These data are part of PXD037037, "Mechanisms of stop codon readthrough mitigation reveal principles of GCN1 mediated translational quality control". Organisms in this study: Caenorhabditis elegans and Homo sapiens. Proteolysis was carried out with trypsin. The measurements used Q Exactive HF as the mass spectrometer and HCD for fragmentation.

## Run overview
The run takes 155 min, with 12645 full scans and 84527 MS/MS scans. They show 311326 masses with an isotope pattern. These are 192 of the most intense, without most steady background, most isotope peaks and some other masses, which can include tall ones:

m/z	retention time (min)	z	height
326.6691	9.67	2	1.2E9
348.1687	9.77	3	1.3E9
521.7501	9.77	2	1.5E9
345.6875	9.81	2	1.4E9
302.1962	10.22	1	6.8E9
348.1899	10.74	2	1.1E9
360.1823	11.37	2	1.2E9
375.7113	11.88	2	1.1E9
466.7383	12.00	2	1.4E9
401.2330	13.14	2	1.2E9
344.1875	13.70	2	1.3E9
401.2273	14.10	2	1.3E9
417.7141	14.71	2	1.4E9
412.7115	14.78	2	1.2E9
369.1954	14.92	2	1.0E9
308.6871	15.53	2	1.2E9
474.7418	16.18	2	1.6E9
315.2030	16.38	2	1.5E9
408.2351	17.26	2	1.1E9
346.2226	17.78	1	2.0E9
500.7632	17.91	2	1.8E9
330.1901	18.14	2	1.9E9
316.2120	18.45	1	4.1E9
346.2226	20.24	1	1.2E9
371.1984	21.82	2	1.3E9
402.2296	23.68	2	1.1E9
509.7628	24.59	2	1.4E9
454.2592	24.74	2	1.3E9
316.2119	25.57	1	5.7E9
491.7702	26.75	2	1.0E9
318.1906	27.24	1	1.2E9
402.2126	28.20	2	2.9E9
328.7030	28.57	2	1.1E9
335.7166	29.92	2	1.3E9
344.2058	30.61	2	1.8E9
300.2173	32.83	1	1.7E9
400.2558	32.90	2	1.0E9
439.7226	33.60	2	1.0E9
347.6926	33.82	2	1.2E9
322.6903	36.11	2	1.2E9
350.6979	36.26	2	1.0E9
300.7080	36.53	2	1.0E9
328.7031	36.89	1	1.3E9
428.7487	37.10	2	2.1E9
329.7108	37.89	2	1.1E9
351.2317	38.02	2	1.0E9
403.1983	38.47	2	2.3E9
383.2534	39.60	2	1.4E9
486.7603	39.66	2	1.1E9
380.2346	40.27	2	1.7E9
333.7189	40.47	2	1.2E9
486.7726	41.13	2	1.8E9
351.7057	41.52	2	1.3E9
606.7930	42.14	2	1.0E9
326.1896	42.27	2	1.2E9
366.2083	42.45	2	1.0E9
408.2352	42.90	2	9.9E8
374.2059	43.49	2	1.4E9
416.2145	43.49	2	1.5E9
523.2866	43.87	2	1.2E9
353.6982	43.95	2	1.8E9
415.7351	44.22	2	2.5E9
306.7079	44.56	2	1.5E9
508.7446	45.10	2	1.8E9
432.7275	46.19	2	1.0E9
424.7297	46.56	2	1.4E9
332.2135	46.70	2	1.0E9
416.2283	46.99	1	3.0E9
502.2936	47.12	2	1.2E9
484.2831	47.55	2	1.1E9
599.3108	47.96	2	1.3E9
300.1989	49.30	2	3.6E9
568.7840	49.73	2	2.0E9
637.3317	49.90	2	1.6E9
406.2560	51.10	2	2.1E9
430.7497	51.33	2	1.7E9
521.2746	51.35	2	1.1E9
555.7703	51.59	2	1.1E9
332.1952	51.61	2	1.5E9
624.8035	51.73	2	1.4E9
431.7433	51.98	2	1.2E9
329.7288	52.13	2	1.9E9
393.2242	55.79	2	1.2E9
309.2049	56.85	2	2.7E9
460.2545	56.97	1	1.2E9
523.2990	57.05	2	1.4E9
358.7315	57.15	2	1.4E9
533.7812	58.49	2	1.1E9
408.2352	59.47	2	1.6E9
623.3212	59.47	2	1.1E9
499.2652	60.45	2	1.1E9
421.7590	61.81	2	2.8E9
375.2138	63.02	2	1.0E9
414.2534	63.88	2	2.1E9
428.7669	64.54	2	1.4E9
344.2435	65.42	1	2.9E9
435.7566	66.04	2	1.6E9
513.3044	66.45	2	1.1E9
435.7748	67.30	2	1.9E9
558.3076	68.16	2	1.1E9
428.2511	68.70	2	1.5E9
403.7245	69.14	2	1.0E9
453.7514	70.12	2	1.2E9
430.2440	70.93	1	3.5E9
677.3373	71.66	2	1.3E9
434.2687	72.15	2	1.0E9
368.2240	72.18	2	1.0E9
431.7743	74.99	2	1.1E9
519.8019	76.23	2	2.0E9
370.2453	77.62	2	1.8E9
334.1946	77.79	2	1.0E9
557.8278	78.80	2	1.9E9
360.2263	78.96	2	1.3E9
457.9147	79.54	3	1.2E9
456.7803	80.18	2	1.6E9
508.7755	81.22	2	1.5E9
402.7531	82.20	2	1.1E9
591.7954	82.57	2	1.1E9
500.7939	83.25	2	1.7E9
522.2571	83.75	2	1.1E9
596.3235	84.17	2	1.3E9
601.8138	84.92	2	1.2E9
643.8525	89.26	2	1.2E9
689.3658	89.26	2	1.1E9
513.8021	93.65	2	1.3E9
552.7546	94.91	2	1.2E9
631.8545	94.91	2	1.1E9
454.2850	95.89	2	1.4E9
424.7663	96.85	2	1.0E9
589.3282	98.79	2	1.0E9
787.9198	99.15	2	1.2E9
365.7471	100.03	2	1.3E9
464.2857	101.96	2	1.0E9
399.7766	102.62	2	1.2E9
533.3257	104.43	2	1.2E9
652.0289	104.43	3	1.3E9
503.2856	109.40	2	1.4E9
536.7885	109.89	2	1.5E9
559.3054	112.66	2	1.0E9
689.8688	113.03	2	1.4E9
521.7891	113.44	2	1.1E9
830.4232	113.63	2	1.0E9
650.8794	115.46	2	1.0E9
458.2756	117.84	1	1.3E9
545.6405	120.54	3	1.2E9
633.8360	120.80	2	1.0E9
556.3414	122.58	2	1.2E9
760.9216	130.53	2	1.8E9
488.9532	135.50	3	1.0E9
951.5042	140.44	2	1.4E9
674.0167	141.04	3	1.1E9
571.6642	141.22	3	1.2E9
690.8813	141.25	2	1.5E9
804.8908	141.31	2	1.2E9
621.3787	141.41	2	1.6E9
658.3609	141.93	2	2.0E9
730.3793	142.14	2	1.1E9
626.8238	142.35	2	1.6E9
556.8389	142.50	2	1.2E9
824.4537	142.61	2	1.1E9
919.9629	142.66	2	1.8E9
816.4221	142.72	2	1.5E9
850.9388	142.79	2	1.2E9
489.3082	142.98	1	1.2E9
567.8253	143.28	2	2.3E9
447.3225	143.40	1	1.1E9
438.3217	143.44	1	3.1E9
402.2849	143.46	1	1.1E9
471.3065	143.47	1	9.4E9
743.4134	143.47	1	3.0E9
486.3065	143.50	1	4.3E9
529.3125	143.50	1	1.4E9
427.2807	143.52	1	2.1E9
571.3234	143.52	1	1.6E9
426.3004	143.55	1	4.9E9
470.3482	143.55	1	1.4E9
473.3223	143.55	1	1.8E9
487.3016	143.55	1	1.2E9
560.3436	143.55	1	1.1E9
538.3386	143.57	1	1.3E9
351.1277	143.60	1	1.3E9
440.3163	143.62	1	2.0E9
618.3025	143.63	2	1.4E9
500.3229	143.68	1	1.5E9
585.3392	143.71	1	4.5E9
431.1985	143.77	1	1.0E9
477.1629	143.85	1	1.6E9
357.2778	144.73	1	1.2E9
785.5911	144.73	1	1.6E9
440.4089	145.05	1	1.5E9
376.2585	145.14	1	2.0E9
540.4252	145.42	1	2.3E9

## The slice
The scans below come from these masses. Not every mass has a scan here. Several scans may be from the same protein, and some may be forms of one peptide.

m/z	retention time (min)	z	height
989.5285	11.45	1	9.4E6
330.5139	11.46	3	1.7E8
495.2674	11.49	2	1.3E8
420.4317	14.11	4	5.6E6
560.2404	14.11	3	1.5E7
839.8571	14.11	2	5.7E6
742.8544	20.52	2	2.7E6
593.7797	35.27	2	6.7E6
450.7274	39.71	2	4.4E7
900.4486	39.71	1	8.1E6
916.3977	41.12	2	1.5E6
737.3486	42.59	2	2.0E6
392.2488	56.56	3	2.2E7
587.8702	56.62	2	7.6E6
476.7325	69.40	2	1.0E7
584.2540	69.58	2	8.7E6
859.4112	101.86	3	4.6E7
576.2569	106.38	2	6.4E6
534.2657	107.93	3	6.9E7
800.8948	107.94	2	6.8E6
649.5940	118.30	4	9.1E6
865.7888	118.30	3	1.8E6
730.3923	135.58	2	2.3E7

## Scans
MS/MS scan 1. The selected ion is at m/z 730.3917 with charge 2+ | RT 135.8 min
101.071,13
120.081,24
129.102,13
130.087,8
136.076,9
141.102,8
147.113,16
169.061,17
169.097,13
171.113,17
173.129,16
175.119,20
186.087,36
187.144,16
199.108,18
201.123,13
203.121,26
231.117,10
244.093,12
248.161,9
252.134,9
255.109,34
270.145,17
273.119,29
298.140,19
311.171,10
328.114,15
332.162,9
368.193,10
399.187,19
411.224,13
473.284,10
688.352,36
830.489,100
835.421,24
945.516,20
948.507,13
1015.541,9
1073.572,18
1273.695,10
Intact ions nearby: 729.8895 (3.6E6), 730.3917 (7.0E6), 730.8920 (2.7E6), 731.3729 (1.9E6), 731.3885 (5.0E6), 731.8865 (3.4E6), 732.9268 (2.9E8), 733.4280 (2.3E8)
Sequences that fit:
- TPAELLFPDDITK (prob. 99%)
Assignments: 688.352 y6 | 120.081 imm F | 835.421 y7 | 298.140 int(PAE) | 399.187 b4 | 199.108 b2 | 171.113 a2 | 270.145 b3 | 147.113 y1 | 328.114 int(PDD) | 948.507 y8 | 411.224 int(PAEL) | 129.102 y1-H2O | 248.161 y2 | 252.134 b3-H2O | 130.087 y1-NH3

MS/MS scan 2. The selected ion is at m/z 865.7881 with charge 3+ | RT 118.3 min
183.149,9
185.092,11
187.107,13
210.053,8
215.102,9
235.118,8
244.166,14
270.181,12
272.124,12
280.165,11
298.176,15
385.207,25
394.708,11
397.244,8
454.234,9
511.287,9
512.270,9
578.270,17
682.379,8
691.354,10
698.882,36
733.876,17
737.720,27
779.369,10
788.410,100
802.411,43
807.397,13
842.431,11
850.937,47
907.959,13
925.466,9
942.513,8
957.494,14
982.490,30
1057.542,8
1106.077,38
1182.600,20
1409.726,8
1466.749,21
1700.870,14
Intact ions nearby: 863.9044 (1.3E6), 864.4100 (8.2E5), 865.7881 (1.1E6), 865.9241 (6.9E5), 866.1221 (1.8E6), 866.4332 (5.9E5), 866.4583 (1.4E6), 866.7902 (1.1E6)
Sequences that fit:
- LGVDPSLVNPHGGAVSIGHPIGMSGAR (prob. 99%)
Assignments: 788.410 y8 | 850.937 y18++ | 802.411 y17++ | 1106.077 y23++ | 982.490 y10 | 385.207 b4 | 1466.749 y16 | 1182.600 y12 | 578.270 y6 | 733.876 y16++ | 298.176 int(PSL) | 1700.870 y18 | 957.494 y20++ | 187.107 int(VS) | 907.959 y19++ | 272.124 int(GVD) | 270.181 b3 | 185.092 int(PS) | 280.165 int(PSL-H2O) | 842.431 y18-NH3++ | 394.708 y8++ | 691.354 y7 | 925.466 y9 | 215.102 int(VD) | 511.287 int(PSLVN) | 454.234 y9-H2O++ | 682.379 b7 | 1409.726 y15 | 397.244 int(PSLV) | 1057.542 y22++ | 235.118 int(PH)

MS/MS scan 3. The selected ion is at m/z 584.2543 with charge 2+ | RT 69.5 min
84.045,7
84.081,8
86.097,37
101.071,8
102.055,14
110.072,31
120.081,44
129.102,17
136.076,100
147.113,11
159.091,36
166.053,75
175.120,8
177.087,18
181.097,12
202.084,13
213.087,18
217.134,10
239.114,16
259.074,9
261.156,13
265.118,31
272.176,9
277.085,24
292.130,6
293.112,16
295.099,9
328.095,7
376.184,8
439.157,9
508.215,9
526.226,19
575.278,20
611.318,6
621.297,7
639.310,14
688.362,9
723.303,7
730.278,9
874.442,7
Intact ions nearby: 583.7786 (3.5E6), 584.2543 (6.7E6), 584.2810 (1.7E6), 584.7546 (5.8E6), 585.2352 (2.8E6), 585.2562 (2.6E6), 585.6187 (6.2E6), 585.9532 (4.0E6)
Sequences that fit:
- HTTADIFSEM[Oxidation] (prob. 99%)
Assignments: 166.053 y1 | 120.081 imm F | 86.097 imm L/I | 110.072 imm H | 277.085 y2-H2O | 526.226 b5 | 239.114 b2 | 639.310 b6 | 102.055 imm E | 508.215 b5-H2O | 295.099 y2 | 84.045 imm E-H2O | 621.297 b6-H2O | 611.318 a6

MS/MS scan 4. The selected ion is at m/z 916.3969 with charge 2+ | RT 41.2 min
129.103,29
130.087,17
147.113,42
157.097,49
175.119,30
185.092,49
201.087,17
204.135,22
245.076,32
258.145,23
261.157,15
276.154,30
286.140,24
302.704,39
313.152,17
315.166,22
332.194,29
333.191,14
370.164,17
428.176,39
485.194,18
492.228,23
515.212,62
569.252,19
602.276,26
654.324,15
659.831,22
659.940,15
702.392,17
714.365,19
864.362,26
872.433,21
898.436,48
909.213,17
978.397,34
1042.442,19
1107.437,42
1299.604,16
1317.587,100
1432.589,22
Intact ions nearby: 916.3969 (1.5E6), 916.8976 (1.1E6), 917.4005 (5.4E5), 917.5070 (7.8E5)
Sequences that fit:
- SPTNDPIENDQETDEK (prob. 99%)
Assignments: 1317.587 y11 | 515.212 b5 | 157.097 a2 | 185.092 b2 | 147.113 y1 | 1107.437 y9 | 428.176 int(PTND) | 978.397 y8 | 245.076 int(DE) | 276.154 y2 | 129.103 y1-H2O | 864.362 y7 | 286.140 b3 | 492.228 y4 | 258.145 a3 | 1432.589 y12 | 569.252 int(PIEND) | 313.152 int(PTN) | 130.087 y1-NH3

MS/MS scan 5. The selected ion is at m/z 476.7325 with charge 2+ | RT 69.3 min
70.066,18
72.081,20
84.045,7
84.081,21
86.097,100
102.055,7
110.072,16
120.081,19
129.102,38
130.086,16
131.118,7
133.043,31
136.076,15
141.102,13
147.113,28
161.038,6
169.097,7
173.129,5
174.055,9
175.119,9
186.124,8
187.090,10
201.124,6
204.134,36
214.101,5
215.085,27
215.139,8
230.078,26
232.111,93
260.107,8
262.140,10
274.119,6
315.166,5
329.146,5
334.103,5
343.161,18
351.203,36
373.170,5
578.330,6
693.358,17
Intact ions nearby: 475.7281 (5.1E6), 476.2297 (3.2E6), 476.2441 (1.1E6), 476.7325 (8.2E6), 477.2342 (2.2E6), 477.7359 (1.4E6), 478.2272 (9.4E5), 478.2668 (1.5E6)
Sequences that fit:
- C[Carbamidomethyl]VDNIFGK (prob. 99%)
Assignments: 86.097 imm L/I | 232.111 a2 | 129.102 y1-H2O | 204.134 y2 | 351.203 y3 | 133.043 a1 | 147.113 y1 | 230.078 int(DN) | 84.081 imm K-NH3 | 72.081 imm V | 120.081 imm F | 343.161 int(DNI) | 693.358 y6 | 130.086 y1-NH3 | 260.107 b2 | 186.124 y2-H2O | 578.330 y5 | 329.146 int(VDN)

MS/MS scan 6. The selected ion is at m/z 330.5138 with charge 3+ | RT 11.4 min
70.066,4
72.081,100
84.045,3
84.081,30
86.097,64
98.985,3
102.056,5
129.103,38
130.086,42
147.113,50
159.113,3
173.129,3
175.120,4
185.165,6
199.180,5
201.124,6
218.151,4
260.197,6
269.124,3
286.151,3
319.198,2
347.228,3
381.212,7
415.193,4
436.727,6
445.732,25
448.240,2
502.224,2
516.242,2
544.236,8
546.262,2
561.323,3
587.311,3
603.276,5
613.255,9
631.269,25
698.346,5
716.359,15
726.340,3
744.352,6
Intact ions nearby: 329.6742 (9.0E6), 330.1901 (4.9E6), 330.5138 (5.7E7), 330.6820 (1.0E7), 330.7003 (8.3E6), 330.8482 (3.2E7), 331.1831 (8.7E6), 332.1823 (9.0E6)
Sequences that fit:
- VEREESIK (prob. 99%)
Assignments: 72.081 imm V | 86.097 imm L/I | 147.113 y1 | 130.086 y1-NH3 | 129.103 y1-H2O | 84.081 imm K-NH3 | 445.732 y7++ | 544.236 int(EREE) | 381.212 y6++ | 201.124 a2 | 436.727 y7-H2O++ | 260.197 y2 | 102.056 imm E | 415.193 int(ERE) | 347.228 y3 | 84.045 imm E-H2O | 286.151 int(ER) | 502.224 int(REES)

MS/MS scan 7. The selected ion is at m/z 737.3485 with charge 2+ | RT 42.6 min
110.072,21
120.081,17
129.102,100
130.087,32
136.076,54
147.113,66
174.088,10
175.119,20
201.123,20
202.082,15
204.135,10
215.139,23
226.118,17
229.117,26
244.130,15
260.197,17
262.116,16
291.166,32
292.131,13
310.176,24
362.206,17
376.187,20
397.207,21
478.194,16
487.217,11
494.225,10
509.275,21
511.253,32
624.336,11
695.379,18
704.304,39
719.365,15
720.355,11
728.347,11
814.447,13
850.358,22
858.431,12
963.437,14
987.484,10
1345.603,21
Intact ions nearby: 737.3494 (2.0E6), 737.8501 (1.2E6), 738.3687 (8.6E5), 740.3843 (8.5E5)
Sequences that fit:
- KDQDEYAINSYK (prob. 99%)
Assignments: 129.102 y1-H2O | 147.113 y1 | 136.076 imm Y | 130.087 y1-NH3 | 511.253 y4 | 310.176 y2 | 850.358 b7 | 1345.603 y11 | 397.207 y3 | 695.379 y6 | 226.118 b2-H2O | 244.130 b2 | 202.082 int(NS) | 963.437 b8 | 858.431 y7 | 624.336 y5 | 487.217 b4 | 728.347 parent-H2O++ | 987.484 y8 | 174.088 int(NS-CO) | 494.225 y4-NH3

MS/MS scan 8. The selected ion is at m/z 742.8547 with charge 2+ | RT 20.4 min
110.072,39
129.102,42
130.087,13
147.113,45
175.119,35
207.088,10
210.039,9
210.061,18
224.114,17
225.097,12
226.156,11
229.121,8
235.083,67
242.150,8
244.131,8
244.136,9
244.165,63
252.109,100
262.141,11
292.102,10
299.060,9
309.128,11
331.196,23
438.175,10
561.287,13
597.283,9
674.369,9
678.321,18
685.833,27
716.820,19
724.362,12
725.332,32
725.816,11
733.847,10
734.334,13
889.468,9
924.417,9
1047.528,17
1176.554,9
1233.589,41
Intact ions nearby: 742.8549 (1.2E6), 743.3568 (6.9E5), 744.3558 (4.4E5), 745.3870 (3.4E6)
Sequences that fit:
- NHGEGTSQITESPK (prob. 99%)
Assignments: 252.109 b2 | 235.083 b2-NH3 | 244.165 y2 | 147.113 y1 | 129.102 y1-H2O | 1233.589 y12 | 110.072 imm H | 685.833 y13++ | 331.196 y3 | 224.114 a2 | 1047.528 y10 | 734.334 parent-NH3++ | 561.287 y5 | 130.087 y1-NH3 | 226.156 y2-H2O | 309.128 b3 | 733.847 parent-H2O++ | 292.102 b3-NH3 | 438.175 b4 | 674.369 y6 | 889.468 y8 | 924.417 b9 | 1176.554 y11 | 242.150 int(QI)

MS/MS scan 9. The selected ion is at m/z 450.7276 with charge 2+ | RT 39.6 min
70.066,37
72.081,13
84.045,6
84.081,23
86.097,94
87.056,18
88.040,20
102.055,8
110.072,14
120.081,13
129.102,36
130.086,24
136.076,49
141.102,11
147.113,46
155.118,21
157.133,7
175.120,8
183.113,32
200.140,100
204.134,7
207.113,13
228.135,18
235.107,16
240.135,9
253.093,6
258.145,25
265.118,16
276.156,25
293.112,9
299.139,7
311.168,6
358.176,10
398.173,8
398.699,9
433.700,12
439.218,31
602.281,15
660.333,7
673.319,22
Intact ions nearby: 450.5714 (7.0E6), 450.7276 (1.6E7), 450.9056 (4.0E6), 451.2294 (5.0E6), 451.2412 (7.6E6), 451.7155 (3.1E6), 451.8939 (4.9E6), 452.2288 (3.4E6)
Sequences that fit:
- NLAYYEK (prob. 99%)
Assignments: 200.140 a2 | 86.097 imm L/I | 136.076 imm Y | 147.113 y1 | 129.102 y1-H2O | 439.218 y3 | 276.156 y2 | 258.145 y2-H2O | 130.086 y1-NH3 | 84.081 imm K-NH3 | 673.319 y5 | 228.135 b2 | 87.056 a1 | 265.118 int(YE-CO) | 235.107 int(AY) | 602.281 y4 | 207.113 int(AY-CO) | 293.112 int(YE) | 102.055 imm E | 398.173 int(AYY) | 84.045 imm E-H2O

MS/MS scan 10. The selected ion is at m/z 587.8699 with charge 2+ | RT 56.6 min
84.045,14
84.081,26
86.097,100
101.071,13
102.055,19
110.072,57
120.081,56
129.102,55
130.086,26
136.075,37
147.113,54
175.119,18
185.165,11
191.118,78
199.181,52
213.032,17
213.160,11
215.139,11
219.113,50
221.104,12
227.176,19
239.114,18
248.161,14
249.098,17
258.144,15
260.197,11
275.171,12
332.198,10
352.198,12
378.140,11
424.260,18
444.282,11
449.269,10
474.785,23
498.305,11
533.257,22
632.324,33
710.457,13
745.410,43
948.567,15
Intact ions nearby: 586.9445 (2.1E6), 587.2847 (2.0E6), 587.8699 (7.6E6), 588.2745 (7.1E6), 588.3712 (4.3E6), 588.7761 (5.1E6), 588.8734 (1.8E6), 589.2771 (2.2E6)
Sequences that fit:
- LITHLVHTLK (prob. 99%)
Assignments: 86.097 imm L/I | 110.072 imm H | 129.102 y1-H2O | 147.113 y1 | 199.181 a2 | 130.086 y1-NH3 | 84.081 imm K-NH3 | 474.785 y8++ | 227.176 b2 | 424.260 y7++ | 948.567 y8 | 710.457 y6 | 352.198 int(ITH) | 260.197 y2 | 498.305 y4 | 449.269 b8-H2O++

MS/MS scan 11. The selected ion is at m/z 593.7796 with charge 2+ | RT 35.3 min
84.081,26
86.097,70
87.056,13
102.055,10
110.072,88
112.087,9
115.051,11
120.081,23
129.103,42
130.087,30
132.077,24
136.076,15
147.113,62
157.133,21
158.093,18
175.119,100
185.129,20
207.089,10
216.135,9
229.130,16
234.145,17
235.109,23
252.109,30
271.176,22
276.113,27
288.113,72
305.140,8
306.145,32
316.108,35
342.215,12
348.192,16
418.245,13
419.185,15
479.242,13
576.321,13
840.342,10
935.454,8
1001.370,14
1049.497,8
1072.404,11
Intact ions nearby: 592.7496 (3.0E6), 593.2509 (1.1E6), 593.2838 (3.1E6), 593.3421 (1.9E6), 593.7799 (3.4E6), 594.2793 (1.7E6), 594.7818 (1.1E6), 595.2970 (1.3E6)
Sequences that fit:
- HNWGSEELSK (prob. 99%)
Assignments: 110.072 imm H | 86.097 imm L/I | 147.113 y1 | 129.103 y1-H2O | 252.109 b2 | 130.087 y1-NH3 | 84.081 imm K-NH3 | 234.145 y2 | 87.056 imm N | 840.342 b7 | 102.055 imm E | 216.135 y2-H2O | 935.454 y8 | 1049.497 y9

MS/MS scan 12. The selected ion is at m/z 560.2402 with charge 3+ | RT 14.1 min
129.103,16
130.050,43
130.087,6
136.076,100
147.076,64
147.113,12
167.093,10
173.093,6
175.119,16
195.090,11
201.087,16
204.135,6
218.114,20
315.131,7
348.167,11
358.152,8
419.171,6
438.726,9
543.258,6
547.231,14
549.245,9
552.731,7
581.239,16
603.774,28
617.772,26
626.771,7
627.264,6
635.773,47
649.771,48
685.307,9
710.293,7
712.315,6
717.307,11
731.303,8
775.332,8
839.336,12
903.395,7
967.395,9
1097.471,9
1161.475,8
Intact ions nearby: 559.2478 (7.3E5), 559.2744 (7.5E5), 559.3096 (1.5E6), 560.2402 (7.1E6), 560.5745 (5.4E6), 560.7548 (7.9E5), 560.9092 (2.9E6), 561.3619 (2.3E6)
Sequences that fit:
- M[Oxidation]RDQYEQHGHYAQ (prob. 99%)
Assignments: 136.076 imm Y | 147.076 y1 | 649.771 b10++ | 130.050 y1-NH3 | 218.114 y2 | 201.087 y2-NH3 | 581.239 b9++ | 547.231 b4 | 839.336 b6 | 967.395 b7 | 1097.471 b9-CH4SO | 358.152 int(GHY) | 731.303 b11++ | 1161.475 b9 | 903.395 b7-CH4SO | 552.731 b8++ | 710.293 b5 | 419.171 b3 | 712.315 y6

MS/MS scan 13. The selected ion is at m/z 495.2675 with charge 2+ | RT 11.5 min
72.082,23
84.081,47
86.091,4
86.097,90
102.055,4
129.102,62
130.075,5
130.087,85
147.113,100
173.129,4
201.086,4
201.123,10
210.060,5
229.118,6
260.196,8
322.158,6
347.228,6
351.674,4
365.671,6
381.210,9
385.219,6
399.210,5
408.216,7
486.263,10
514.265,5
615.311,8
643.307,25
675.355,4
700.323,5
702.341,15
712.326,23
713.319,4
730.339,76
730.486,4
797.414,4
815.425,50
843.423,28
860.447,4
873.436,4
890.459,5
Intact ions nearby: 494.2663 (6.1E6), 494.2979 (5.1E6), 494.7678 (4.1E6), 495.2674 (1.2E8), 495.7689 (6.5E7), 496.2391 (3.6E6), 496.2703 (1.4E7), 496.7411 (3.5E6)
The same neutral mass as scan 6, at another charge and at about the same time. Shared peaks include that scan's y1, y2, y3 and y6++.
Sequences that fit:
- VEREESIK (prob. 99%)
Assignments: 147.113 y1 | 86.097 imm L/I | 130.087 y1-NH3 | 730.339 b6 | 129.102 y1-H2O | 815.425 a7 | 84.081 imm K-NH3 | 843.423 b7 | 643.307 b5 | 72.082 imm V | 712.326 b6-H2O | 702.341 a6 | 201.123 a2 | 486.263 parent-H2O++ | 381.210 y6++ | 260.196 y2 | 615.311 a5 | 385.219 b3 | 229.118 b2 | 347.228 y3 | 365.671 b6++ | 322.158 b5++ | 514.265 b4 | 890.459 y7 | 873.436 y7-NH3 | 713.319 b6-NH3 | 102.055 imm E

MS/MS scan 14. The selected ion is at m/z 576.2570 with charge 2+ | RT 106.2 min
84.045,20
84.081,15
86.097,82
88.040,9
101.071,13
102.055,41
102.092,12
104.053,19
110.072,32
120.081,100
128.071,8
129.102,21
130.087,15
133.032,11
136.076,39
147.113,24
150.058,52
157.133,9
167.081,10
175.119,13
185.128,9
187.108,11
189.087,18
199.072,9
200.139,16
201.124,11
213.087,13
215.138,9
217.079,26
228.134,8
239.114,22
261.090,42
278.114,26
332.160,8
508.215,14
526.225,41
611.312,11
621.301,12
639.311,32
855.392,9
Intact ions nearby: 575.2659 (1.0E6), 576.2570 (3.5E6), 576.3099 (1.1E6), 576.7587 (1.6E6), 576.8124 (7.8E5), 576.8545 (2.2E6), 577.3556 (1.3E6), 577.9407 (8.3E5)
Relative to scan 3, the neutral mass is about 15.99 Da lighter. Recurring here: scan 3's b2, b5 and b6. Moved by the same mass: that scan's y1 to 150.058.
Sequences that fit:
- HTTADIFSEM (prob. 85%)
- something else (prob. 15%)
Assignments: 120.081 imm F | 86.097 imm L/I | 150.058 y1 | 261.090 y2-H2O | 526.225 b5 | 102.055 imm E | 110.072 imm H | 639.311 b6 | 239.114 b2 | 84.045 imm E-H2O | 104.053 imm M | 508.215 b5-H2O | 621.301 b6-H2O | 611.312 a6 | 88.040 imm D | 855.392 b8-H2O

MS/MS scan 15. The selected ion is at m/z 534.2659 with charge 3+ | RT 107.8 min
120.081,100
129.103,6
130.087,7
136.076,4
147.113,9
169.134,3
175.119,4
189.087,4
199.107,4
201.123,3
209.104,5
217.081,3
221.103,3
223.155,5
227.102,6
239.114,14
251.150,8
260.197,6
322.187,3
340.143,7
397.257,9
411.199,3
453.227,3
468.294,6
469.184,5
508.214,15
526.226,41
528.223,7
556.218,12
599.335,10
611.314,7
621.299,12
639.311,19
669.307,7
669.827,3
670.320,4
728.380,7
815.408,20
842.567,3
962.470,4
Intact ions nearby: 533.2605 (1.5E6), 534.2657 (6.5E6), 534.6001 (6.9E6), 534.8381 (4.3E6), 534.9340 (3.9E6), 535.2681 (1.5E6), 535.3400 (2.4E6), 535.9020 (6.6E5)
Compared with scan 14, the neutral mass is about 449.28 Da heavier. Shared peaks include that scan's b2, b5 and b6. Shifted by that mass: scan 14's y1 to 599.335 (y5 here).
Sequences that fit:
- HTTADIFSEMAHIK (prob. 99%)
Assignments: 120.081 imm F | 526.226 b5 | 815.408 y7 | 639.311 b6 | 508.214 b5-H2O | 239.114 b2 | 621.299 b6-H2O | 599.335 y5 | 397.257 y3 | 147.113 y1 | 251.150 int(HI) | 340.143 int(MAH) | 611.314 a6 | 130.087 y1-NH3 | 728.380 y6 | 260.197 y2 | 129.103 y1-H2O | 468.294 y4 | 223.155 int(HI-CO) | 209.104 int(AH) | 469.184 int(EMAH) | 189.087 int(SE-CO) | 962.470 y8 | 322.187 int(AHI) | 411.199 b4 | 453.227 int(MAHI) | 221.103 b2-H2O | 217.081 int(SE)

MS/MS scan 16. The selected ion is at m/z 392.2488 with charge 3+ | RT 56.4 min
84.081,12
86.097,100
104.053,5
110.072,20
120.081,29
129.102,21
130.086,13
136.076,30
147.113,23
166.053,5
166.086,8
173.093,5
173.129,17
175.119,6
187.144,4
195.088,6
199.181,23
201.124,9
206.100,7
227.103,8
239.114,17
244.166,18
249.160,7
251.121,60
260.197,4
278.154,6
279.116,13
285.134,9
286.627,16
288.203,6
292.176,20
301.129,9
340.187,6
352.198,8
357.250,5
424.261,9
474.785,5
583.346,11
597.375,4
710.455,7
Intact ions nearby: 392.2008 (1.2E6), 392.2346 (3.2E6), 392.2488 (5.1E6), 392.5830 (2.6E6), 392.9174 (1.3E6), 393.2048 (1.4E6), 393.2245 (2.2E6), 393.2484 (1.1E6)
Same neutral mass as scan 10, in a different charge state and at about the same time. Recurring here: scan 10's y1, y2, y6, y7++ and y8++.
Sequences that fit:
- LITHLVHTLK (prob. 99%)
Assignments: 86.097 imm L/I | 147.113 y1 | 199.181 a2 | 129.102 y1-H2O | 110.072 imm H | 130.086 y1-NH3 | 84.081 imm K-NH3 | 424.261 y7++ | 352.198 int(ITH) | 710.455 y6 | 474.785 y8++ | 260.197 y2 | 597.375 y5

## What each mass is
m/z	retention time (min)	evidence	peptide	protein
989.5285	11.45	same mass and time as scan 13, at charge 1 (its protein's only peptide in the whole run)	VEREESIK	rpl-11.2 (rests on one peptide)
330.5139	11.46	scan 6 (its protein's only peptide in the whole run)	VEREESIK	rpl-11.2 (rests on one peptide)
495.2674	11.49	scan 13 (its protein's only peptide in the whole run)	VEREESIK	rpl-11.2 (rests on one peptide)
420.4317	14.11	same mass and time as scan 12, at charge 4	M[Oxidation]RDQYEQHGHYAQ	ndub-5
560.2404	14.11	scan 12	M[Oxidation]RDQYEQHGHYAQ	ndub-5
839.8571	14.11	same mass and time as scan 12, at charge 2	M[Oxidation]RDQYEQHGHYAQ	ndub-5
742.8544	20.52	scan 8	NHGEGTSQITESPK	C46A5.6
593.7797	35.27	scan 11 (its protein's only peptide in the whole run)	HNWGSEELSK	Nascent polypeptide-associated complex subunit alpha-like UBA domain-containing protein (G5ECC1) (rests on one peptide)
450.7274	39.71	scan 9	NLAYYEK	ndub-5
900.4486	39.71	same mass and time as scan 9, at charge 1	NLAYYEK	ndub-5
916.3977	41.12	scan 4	SPTNDPIENDQETDEK	C46A5.6
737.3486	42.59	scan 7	KDQDEYAINSYK	kat-1
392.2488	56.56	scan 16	LITHLVHTLK	kat-1
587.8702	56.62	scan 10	LITHLVHTLK	kat-1
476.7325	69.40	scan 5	C[Carbamidomethyl]VDNIFGK	C48E7.1
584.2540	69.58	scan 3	HTTADIFSEM[Oxidation]	col-139
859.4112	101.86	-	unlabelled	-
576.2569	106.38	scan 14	HTTADIFSEM	col-139
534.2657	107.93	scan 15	HTTADIFSEMAHIK	col-139
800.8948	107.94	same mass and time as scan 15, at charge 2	HTTADIFSEMAHIK	col-139
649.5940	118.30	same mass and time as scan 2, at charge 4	LGVDPSLVNPHGGAVSIGHPIGMSGAR	kat-1
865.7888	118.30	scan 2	LGVDPSLVNPHGGAVSIGHPIGMSGAR	kat-1
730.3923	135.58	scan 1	TPAELLFPDDITK	pho-5

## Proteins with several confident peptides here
- Scans 2, 7, 10 and 16: 3 peptides of Acetyl-CoA acetyltransferase homolog, mitochondrial (kat-1, Q22100). These scans cover residues 191-202 and 347-383 of its 407 residues.
- Scans 3, 14 and 15: 2 peptides of Nematode cuticle collagen N-terminal domain-containing protein (col-139, Q20282). These scans cover residues 55-68 of its 310 residues.
- Scans 4 and 8: 2 peptides of Uncharacterized protein (C46A5.6, Q18650). These scans cover residues 150-163 and 208-223 of its 316 residues.
- Scans 9 and 12: 2 peptides of NADH dehydrogenase [ubiquinone] 1 beta subcomplex subunit 5, mitochondrial (ndub-5, H2KYV1). These scans cover residues 121-127 and 174-186 of its 186 residues.